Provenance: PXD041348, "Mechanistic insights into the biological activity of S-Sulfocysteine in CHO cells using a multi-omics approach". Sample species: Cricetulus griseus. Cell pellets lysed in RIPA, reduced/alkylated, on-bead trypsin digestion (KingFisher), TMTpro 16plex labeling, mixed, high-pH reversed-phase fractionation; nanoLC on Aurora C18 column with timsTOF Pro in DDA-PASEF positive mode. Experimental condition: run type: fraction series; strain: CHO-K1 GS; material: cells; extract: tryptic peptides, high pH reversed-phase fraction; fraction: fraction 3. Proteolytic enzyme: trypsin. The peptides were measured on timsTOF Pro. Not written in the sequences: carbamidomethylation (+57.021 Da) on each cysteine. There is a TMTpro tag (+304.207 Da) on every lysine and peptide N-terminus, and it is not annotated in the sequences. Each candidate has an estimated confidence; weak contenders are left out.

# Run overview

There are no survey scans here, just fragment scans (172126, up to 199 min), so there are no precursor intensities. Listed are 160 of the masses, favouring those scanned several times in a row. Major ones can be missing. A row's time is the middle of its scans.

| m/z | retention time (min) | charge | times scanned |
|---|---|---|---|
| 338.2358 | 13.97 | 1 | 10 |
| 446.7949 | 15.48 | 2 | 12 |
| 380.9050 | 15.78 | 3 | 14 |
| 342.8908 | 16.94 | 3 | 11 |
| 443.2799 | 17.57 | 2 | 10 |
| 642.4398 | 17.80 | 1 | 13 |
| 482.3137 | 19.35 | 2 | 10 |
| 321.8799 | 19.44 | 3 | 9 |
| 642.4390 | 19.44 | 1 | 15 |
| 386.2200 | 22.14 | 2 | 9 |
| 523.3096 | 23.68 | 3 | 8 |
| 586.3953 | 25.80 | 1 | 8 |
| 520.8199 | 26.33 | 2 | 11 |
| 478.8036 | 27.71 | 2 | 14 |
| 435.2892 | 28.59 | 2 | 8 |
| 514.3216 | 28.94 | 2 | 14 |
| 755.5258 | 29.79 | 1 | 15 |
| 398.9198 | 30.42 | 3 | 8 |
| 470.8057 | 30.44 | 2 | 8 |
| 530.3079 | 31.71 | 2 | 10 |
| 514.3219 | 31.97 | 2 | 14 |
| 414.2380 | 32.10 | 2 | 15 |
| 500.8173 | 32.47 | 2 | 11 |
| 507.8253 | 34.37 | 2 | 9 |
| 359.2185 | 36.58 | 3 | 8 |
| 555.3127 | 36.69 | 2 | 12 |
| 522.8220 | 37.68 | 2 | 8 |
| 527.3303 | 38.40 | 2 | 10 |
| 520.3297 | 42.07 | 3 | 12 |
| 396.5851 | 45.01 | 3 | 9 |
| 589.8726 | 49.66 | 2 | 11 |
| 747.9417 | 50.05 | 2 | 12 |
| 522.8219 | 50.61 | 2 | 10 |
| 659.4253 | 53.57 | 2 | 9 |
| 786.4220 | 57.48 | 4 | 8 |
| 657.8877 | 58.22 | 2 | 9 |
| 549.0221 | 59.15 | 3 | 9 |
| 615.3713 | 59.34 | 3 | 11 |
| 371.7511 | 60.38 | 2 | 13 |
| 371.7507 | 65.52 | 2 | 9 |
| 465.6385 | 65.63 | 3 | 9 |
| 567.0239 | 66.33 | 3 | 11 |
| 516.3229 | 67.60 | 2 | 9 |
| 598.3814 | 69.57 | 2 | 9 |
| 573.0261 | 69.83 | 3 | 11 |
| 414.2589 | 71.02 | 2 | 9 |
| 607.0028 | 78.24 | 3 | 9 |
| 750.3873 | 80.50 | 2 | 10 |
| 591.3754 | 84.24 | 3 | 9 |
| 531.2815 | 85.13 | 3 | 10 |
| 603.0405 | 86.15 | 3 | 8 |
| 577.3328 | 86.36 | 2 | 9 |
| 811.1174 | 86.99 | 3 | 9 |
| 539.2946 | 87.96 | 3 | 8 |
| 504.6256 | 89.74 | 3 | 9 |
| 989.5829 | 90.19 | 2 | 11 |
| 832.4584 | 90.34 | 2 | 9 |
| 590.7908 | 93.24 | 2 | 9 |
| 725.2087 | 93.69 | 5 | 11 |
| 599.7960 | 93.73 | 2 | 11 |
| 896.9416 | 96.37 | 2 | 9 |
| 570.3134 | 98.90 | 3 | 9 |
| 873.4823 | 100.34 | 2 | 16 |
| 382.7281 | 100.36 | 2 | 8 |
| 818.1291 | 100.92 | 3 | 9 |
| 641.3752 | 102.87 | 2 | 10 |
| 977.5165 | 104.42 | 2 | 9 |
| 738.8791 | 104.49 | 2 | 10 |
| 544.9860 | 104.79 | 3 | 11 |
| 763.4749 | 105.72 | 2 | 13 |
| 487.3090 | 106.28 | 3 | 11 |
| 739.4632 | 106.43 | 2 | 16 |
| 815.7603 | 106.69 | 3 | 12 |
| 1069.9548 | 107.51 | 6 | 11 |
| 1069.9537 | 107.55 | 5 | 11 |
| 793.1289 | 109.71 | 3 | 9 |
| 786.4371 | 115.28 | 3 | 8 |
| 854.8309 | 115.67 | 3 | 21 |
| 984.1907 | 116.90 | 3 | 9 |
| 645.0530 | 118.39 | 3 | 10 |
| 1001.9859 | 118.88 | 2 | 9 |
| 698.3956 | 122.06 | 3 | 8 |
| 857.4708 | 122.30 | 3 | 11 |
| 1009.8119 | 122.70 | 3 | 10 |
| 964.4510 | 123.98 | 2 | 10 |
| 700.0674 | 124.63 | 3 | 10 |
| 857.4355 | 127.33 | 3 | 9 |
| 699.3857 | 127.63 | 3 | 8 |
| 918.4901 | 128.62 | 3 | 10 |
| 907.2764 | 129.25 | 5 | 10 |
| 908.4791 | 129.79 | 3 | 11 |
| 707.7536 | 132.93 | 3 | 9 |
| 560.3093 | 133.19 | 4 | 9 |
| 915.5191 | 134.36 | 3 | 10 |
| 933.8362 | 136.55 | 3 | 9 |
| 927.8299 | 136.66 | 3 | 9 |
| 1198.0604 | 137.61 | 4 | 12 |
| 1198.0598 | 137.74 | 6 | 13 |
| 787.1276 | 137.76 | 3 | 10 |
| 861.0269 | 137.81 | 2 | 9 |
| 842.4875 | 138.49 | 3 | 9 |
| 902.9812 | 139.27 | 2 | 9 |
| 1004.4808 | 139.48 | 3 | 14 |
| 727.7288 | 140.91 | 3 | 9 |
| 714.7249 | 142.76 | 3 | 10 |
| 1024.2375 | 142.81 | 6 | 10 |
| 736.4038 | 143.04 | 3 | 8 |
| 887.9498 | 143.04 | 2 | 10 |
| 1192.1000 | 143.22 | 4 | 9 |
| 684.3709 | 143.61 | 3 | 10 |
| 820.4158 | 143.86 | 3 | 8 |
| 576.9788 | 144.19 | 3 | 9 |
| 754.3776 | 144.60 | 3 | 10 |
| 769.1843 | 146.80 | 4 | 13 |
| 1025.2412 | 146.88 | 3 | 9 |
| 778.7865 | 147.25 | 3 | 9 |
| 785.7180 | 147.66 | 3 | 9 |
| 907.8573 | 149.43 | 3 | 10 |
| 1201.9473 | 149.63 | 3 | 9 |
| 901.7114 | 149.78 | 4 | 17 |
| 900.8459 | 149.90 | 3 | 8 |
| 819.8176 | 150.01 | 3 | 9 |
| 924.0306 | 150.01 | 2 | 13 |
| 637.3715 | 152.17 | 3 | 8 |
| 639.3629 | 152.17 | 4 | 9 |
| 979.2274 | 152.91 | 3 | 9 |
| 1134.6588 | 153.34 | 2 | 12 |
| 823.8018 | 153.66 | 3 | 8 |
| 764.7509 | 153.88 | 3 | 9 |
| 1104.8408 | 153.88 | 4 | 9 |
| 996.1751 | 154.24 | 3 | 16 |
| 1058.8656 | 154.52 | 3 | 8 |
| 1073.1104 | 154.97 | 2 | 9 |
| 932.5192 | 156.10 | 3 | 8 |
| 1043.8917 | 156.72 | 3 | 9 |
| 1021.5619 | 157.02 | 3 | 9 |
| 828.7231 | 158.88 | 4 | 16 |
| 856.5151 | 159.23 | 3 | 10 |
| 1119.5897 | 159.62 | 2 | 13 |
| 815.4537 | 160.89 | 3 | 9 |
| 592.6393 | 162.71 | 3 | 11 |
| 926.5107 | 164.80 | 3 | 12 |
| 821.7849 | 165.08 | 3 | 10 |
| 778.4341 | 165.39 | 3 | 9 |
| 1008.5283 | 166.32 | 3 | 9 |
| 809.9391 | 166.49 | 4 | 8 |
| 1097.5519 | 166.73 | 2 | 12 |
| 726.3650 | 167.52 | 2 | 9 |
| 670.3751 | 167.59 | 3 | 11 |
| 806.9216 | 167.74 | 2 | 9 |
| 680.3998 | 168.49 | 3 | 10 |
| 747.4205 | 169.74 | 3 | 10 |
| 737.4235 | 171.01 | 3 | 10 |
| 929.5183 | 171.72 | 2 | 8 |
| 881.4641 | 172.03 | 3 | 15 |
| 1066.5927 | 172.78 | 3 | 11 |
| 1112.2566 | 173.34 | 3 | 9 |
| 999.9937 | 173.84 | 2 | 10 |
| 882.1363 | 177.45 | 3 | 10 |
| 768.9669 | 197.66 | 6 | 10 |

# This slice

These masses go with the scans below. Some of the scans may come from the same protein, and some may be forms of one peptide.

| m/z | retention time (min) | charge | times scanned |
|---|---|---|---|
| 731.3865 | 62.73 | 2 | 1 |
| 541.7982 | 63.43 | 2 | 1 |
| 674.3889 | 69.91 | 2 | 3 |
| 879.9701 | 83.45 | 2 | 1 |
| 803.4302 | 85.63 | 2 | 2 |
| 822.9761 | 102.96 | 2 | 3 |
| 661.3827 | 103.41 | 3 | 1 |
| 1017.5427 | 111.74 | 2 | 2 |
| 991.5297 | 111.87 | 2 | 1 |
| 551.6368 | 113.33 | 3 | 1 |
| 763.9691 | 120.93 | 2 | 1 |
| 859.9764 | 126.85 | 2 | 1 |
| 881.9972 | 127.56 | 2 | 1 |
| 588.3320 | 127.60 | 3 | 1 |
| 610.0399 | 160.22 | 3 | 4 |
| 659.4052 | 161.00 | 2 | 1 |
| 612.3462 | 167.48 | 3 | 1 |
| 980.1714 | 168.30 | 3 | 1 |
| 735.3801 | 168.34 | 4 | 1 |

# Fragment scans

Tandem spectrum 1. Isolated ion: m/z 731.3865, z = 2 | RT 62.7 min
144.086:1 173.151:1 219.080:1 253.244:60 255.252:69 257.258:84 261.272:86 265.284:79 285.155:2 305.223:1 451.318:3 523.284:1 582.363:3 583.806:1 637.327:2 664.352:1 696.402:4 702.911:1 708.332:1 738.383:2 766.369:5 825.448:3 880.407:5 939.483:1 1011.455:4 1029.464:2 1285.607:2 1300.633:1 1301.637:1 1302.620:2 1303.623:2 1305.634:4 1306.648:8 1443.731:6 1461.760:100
Peptide call: SMNENMK, probability 90%
From: Putative transmembrane protein C9orf46 like protein (H671_3g11317, A0A061IAA8)
Annotation:
ion	m/z
y1	451.318
b2	523.284
y2	582.363
b3	637.327
y3	696.402
b4	766.369
y4	825.448
b5	880.407
y5	939.483
b6	1011.455
precursor	1461.760

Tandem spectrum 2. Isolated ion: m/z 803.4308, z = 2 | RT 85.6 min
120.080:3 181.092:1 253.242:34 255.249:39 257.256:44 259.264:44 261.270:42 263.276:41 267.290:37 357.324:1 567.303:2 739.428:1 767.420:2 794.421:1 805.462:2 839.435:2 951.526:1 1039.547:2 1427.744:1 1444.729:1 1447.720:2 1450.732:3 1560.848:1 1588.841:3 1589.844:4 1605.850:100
Peptide call: FDSICNNK, probability 30%
From: Guanine nucleotide-binding protein G(i) subunit alpha-2 (GNAI2, Q3HR13), if the peptide is right
Annotation:
ion	m/z
imm(F)	120.080
b2	567.303
a4	739.428
b4	767.420
precursor-H2O++	794.421
y4	839.435
y6	1039.547
precursor	1605.850

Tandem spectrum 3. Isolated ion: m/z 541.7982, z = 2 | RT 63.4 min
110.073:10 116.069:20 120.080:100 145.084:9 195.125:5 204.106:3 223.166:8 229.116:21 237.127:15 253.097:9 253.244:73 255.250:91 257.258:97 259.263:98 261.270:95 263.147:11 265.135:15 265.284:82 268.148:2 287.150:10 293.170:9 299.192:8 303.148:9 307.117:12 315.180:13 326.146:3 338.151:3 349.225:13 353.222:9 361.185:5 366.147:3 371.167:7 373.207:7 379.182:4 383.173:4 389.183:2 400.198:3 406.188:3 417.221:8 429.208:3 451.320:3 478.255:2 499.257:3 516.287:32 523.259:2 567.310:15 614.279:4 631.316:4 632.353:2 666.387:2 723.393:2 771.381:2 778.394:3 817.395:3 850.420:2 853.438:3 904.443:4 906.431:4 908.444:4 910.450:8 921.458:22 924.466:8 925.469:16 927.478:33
Peptide call: FDVGGQR, probability 60%
From: Guanine nucleotide-binding protein G(i) subunit alpha-2 (GNAI2, Q3HR13) (or a close relative), if the peptide is right
Annotation:
ion	m/z
imm(F)	120.080
y4-NH3	400.198
y4	417.221
y5-NH3	499.257
y5	516.287
b2	567.310
y6-NH3	614.279
y6	631.316
b3	666.387
b4	723.393

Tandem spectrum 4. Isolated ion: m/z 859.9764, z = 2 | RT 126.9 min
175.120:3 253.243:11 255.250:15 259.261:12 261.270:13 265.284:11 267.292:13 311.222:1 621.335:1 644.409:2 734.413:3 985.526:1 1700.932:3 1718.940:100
Peptide call: QGMLPEDLSGVIR, probability 90%
From: Guanine nucleotide-binding protein G(i) subunit alpha-2 (GNAI2, Q3HR13)
Annotation:
ion	m/z
y1	175.120
b3	621.335
y6	644.409
b4	734.413
y9	985.526
precursor	1718.940

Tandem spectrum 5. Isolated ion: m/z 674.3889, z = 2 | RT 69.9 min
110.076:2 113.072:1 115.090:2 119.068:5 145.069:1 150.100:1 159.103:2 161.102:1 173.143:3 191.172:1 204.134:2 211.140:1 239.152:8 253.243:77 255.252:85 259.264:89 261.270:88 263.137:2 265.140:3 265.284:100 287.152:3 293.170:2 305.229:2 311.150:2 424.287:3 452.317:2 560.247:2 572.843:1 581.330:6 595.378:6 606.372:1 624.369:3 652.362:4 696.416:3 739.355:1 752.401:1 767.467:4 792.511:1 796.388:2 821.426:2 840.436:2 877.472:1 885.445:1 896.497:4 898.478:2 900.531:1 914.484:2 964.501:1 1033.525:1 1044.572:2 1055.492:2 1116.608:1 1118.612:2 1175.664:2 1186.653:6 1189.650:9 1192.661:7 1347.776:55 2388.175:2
Peptide call: FEATSGK, probability 90%
From: Ubiquitin carboxyl-terminal hydrolase 24 (Usp24, A0A9J7GRV1)
Annotation:
ion	m/z
a1	424.287
b2	581.330
y3	595.378
a3	624.369
b3	652.362
y4	696.416
y5	767.467
b5	840.436
y6	896.497
precursor	1347.776

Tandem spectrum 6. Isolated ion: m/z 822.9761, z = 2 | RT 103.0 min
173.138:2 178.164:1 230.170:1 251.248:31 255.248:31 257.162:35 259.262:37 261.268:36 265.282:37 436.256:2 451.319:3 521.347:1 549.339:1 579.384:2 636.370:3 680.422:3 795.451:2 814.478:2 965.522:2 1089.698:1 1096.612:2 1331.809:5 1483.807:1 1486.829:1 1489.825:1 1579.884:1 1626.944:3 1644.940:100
Peptide call: MISLTDTQK, probability 90%
From: Golgi transport 1B (Golt1b, A0A8C2M6X5)
Annotation:
ion	m/z
b1	436.256
y1	451.319
a2	521.347
b2	549.339
y2	579.384
b3	636.370
y3	680.422
y4	795.451
b6	965.522
y7	1096.612
precursor	1644.940

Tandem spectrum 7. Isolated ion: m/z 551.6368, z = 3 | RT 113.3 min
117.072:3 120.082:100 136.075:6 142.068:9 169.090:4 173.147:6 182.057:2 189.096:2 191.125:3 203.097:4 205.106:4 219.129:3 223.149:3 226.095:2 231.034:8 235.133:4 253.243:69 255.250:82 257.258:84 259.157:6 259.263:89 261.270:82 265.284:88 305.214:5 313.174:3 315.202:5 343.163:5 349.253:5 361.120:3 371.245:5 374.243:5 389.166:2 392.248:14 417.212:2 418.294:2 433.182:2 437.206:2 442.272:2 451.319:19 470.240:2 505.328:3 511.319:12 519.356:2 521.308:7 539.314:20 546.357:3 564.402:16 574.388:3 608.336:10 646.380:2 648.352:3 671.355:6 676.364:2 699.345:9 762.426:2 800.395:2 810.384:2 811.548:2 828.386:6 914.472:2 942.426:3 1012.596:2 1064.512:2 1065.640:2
Peptide call: SFCENFLK, probability 99%
From: Ubiquitin carboxyl-terminal hydrolase 24 (Usp24, A0A9J7GRV1)
Annotation:
ion	m/z
imm(F)	120.082
cleaved tag	305.214
b1	392.248
y1	451.319
a2	511.319
b2-H2O	521.308
b2	539.314
y2	564.402
a3	671.355
b3	699.345
a4	800.395
b4	828.386
b5	942.426

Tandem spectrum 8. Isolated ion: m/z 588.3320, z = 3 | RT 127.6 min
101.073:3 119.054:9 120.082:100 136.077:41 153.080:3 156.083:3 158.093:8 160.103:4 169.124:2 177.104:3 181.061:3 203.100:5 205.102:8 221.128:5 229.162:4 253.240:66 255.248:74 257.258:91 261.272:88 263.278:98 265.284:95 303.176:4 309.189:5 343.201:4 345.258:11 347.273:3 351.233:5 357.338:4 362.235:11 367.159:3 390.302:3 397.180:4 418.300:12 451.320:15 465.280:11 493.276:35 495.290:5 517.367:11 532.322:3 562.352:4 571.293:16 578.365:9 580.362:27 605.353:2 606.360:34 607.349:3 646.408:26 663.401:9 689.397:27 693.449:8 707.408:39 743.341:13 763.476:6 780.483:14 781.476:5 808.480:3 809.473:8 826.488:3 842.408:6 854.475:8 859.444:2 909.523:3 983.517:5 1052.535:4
Peptide call: GMITFESLEK, probability 99%
From: Putative transmembrane protein C9orf46 like protein (H671_3g11317, A0A061IAA8)
Annotation:
ion	m/z
imm(F)	120.082
b1	362.235
y1	451.320
a2	465.280
b2	493.276
y2-H2O	562.352
a3	578.365
y2	580.362
b3	606.360
b4-H2O	689.397
y3	693.449
b4	707.408
y4	780.483
b5	854.475
y5	909.523
b6	983.517
b7-H2O	1052.535
Likely co-fragmented peptide: IVEYLVGDGPQNR, charge 3, m/z 588.65; its peaks: b2 517.367, y5 571.293, b3 646.408, y7 743.341, b4 809.473, y8 842.408

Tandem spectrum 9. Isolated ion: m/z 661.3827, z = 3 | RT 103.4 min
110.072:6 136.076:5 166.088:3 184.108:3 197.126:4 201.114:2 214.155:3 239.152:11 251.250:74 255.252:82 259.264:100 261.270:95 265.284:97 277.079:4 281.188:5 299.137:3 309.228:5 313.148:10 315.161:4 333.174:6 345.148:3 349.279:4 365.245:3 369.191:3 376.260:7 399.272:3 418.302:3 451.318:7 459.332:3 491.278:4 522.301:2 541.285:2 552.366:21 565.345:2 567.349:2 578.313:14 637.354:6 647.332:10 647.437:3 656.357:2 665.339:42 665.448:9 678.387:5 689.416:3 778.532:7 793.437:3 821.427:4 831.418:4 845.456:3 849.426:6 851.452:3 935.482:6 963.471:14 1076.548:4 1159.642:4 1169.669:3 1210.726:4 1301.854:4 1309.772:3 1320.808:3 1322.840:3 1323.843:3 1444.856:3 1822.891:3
Peptide call: ADSSPSNLQIITK, probability 99%
From: Ubiquitin carboxyl-terminal hydrolase 24 (Usp24, A0A9J7GRV1)
Annotation:
ion	m/z
y1	451.318
b2	491.278
y2	552.366
b3	578.313
b4-H2O	647.332
y3-H2O	647.437
b4	665.339
y3	665.448
y4	778.532
a6	821.427
b6-H2O	831.418
b6	849.426
b7	963.471
b8	1076.548

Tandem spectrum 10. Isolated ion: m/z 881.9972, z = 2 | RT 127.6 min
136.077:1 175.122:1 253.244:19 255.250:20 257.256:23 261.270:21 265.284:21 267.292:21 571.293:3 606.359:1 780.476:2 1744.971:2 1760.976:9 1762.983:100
Peptide call: GMITFESLEK, probability 60%
From: Putative transmembrane protein C9orf46 like protein (H671_3g11317, A0A061IAA8), if the peptide is right
Annotation:
ion	m/z
b3	606.359
y4	780.476
precursor	1762.983

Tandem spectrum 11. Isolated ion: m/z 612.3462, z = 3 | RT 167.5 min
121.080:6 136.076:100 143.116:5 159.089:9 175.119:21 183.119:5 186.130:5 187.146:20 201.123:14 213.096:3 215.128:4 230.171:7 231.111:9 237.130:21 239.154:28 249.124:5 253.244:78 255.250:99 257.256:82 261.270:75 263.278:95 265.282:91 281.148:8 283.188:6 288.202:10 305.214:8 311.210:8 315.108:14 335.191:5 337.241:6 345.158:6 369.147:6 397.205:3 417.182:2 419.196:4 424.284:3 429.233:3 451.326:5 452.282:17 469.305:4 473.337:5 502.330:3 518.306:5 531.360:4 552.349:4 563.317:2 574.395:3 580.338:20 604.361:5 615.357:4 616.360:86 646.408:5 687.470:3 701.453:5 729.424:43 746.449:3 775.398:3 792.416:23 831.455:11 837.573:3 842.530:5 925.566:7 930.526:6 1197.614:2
Peptide call: FQPDLVTIVDDLR, probability 90%
From: Ubiquitin carboxyl-terminal hydrolase 24 (Usp24, A0A9J7GRV1)
Annotation:
ion	m/z
y1	175.119
y2	288.202
cleaved tag	305.214
a1	424.284
b1	452.282
a2	552.349
b2-NH3	563.317
b2	580.338
b4-NH3	775.398
b4	792.416
y7	831.455
y8	930.526

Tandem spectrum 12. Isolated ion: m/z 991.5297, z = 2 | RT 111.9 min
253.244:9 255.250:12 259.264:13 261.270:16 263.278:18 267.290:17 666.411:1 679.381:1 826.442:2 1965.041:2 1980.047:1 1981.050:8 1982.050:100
Peptide call: TICFPEYTGASK, probability 90%
From: Guanine nucleotide-binding protein G(i) subunit alpha-2 (GNAI2, Q3HR13)
Annotation:
ion	m/z
y4	666.411
b3	679.381
b4	826.442
precursor	1982.050

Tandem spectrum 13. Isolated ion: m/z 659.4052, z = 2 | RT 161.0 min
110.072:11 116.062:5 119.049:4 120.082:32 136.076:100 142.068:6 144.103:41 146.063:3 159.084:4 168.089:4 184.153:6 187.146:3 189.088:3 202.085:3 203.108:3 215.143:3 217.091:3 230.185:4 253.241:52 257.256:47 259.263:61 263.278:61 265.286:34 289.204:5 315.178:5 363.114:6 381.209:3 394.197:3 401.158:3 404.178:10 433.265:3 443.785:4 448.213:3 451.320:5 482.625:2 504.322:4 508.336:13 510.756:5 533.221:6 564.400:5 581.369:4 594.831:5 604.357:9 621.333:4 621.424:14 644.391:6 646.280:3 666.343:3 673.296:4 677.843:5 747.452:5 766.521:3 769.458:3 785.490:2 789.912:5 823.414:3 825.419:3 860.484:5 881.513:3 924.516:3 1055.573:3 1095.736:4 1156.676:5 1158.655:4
Peptide call: unknown

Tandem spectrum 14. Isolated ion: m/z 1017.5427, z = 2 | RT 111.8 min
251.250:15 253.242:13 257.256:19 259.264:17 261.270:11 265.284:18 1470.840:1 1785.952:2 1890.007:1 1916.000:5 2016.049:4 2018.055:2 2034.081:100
Peptide call: SFVDKVGESNNMV, probability 60%
From: Golgi transport 1B (Golt1b, A0A8C2M6X5), if the peptide is right
Annotation:
ion	m/z
b8	1470.840
b11	1785.952
precursor	2034.081

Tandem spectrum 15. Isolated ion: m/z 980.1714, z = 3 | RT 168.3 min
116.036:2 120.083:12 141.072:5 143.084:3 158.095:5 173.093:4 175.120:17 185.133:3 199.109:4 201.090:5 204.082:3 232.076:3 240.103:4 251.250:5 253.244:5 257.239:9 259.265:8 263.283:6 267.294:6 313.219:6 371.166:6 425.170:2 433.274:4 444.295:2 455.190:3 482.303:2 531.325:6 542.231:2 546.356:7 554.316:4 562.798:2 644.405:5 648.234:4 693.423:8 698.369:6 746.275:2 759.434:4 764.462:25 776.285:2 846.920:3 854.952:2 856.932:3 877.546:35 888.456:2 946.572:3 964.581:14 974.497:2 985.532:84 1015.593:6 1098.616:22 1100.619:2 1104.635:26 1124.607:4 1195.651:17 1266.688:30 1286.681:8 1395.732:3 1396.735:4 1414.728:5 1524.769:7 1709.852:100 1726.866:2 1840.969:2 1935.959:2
Relative to scan 4, the neutral mass is about 1219.55 Da heavier. The peaks in common include scan 4's y1, y6 and y9.
Peptide call: QLFALSCAAEEQGMLPEDLSGVIR, probability 99%
From: Guanine nucleotide-binding protein G(i) subunit alpha-2 (GNAI2, Q3HR13)
Annotation:
ion	m/z
imm(F)	120.083
y1-NH3	158.095
y1	175.120
internal CA-CO	204.082
internal CA	232.076
b1	433.274
y4	444.295
y5	531.325
b2	546.356
y6	644.405
b3	693.423
y7	759.434
b4	764.462
b5	877.546
b6-H2O	946.572
b6	964.581
precursor-NH3+++	974.497
y9	985.532
y10	1098.616
b7	1124.607
b8	1195.651
b9	1266.688
y12	1286.681
b10	1395.732
y13-H2O	1396.735
y13	1414.728
b11	1524.769
b13	1709.852
b15-H2O	1935.959

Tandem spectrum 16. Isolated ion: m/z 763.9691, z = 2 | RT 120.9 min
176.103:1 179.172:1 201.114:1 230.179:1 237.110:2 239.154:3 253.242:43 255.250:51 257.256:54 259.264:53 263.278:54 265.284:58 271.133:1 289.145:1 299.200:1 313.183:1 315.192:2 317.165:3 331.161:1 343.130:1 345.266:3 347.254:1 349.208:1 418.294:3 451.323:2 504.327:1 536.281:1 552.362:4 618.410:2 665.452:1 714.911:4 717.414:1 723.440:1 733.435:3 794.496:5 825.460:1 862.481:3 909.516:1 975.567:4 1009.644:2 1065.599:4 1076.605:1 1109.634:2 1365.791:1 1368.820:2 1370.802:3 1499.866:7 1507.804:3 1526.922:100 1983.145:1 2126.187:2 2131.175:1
Peptide call: LSLDELTK, probability 90%
From: Ubiquitin carboxyl-terminal hydrolase 24 (Usp24, A0A9J7GRV1)
Annotation:
ion	m/z
b1	418.294
y1	451.323
y2	552.362
b3	618.410
y3	665.452
b4	733.435
y4	794.496
b5	862.481
y5	909.516
b6	975.567
b7	1076.605
y7	1109.634
precursor	1526.922

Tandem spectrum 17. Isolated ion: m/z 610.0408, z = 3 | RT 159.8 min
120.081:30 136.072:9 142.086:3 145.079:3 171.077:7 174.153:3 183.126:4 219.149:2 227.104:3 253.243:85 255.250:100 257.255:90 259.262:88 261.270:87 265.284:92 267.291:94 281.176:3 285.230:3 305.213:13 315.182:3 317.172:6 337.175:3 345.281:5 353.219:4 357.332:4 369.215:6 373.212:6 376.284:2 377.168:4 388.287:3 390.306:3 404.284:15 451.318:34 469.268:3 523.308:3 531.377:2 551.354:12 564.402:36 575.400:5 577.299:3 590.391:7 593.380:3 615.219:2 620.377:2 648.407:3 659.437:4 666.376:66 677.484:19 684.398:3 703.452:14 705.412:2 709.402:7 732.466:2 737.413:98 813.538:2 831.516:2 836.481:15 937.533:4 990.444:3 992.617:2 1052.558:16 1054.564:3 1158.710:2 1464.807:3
Peptide call: VFDAVTDVIIK, probability 99%
From: Guanine nucleotide-binding protein G(i) subunit alpha-2 (GNAI2, Q3HR13)
Annotation:
ion	m/z
imm(F)	120.081
cleaved tag	305.213
a1	376.284
b1	404.284
y1	451.318
b2	551.354
y2	564.402
b3	666.376
y3	677.484
b4	737.413
b5	836.481
b6	937.533
y6	992.617
b7	1052.558

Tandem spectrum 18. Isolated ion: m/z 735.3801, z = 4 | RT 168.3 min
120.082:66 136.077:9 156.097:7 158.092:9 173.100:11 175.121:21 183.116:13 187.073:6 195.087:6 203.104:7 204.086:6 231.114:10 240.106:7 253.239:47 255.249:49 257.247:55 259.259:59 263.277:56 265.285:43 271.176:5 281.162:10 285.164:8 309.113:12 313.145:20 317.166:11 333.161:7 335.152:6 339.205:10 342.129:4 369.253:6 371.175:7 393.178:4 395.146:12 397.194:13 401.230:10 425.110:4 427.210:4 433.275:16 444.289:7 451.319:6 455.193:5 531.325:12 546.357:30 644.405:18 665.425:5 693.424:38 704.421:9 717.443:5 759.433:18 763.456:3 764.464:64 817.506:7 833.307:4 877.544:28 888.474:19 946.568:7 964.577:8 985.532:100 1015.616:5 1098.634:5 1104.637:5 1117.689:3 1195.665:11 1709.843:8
The same neutral mass as scan 15, at another charge and at about the same time. Shared peaks include scan 15's b13, y1, y4, y5, y6, y7, y9 and y10.
Peptide call: QLFALSCAAEEQGMLPEDLSGVIR, probability 99%
From: Guanine nucleotide-binding protein G(i) subunit alpha-2 (GNAI2, Q3HR13)
Annotation:
ion	m/z
imm(F)	120.082
y1-NH3	158.092
y1	175.121
y2-NH3	271.176
internal PED	342.129
b1	433.275
y4	444.289
y5	531.325
b2	546.357
y6	644.405
a3	665.425
b3	693.424
y7	759.433
b4	764.464
b5	877.544
y8	888.474
b6-H2O	946.568
b6	964.577
y9	985.532
y10	1098.634
b8	1195.665
b13	1709.843

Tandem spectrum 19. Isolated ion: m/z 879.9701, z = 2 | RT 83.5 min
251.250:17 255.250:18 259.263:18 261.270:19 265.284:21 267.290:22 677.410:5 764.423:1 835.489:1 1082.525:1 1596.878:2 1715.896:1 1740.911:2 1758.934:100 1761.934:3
Peptide call: QMSLCGTPEK, probability 90%
From: Ubiquitin carboxyl-terminal hydrolase 24 (Usp24, A0A9J7GRV1)
Annotation:
ion	m/z
y3	677.410
b4	764.423
y5	835.489
b7	1082.525
precursor	1758.934

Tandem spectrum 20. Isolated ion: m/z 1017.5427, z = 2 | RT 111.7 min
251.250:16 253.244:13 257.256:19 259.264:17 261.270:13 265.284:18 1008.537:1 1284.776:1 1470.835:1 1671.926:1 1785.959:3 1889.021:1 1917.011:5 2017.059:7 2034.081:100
Peptide call: SFVDKVGESNNMV, probability 90%
From: Golgi transport 1B (Golt1b, A0A8C2M6X5)
Annotation:
ion	m/z
precursor-H2O++	1008.537
b6	1284.776
b8	1470.835
b10	1671.926
b11	1785.959
b12	1917.011
precursor	2034.081

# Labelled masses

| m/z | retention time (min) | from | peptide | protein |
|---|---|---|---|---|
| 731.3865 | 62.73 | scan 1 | SMNENMK | Putative transmembrane protein C9orf46 like protein (A0A061IAA8) |
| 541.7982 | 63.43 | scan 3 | FDVGGQR (uncertain) | GNAI2 (or a close relative), if the peptide is right |
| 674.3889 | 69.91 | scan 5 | FEATSGK | Usp24 |
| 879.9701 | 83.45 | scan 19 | QMSLCGTPEK | Usp24 |
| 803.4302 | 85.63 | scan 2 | FDSICNNK (only a guess) | GNAI2, if the peptide is right |
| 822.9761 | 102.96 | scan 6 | MISLTDTQK | Golt1b |
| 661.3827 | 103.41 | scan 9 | ADSSPSNLQIITK | Usp24 |
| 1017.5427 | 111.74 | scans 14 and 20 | SFVDKVGESNNMV | Golt1b |
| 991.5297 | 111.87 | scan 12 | TICFPEYTGASK | GNAI2 |
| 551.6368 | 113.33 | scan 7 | SFCENFLK | Usp24 |
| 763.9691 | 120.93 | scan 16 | LSLDELTK | Usp24 |
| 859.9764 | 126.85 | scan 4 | QGMLPEDLSGVIR | GNAI2 |
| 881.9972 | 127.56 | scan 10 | GMITFESLEK (uncertain) | Putative transmembrane protein C9orf46 like protein (A0A061IAA8), if the peptide is right |
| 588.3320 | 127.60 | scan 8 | GMITFESLEK | Putative transmembrane protein C9orf46 like protein (A0A061IAA8) |
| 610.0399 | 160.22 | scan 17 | VFDAVTDVIIK | GNAI2 |
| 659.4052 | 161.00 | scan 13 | not assigned | - |
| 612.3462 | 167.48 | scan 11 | FQPDLVTIVDDLR | Usp24 |
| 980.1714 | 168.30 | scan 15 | QLFALSCAAEEQGMLPEDLSGVIR | GNAI2 |
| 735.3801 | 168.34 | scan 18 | QLFALSCAAEEQGMLPEDLSGVIR | GNAI2 |

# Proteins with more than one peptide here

- Scans 1 and 8: 2 peptides of Putative transmembrane protein C9orf46 like protein (H671_3g11317, A0A061IAA8). These scans cover residues 22-28 and 140-149 of its 161 residues. Scan 10 may belong here too.
- Scans 4, 12, 15, 17 and 18: 4 peptides of Guanine nucleotide-binding protein G(i) subunit alpha-2 (GNAI2, Q3HR13). These scans cover residues 106-129, 285-296 and 336-346 of its 355 residues. Scans 2 and 3 may belong here too.
- Scans 5, 7, 9, 11, 16 and 19: 6 peptides of Ubiquitin carboxyl-terminal hydrolase 24 (Usp24, A0A9J7GRV1). These scans cover residues 372-384, 467-474, 541-547, 1197-1204, 1280-1289 and 1653-1665 of its 2628 residues.
- Scans 6 and 20: 2 peptides of Golgi transport 1B (Golt1b, A0A8C2M6X5). These scans cover residues 1-9 and 126-138 of its 138 residues. Scan 14 may belong here too.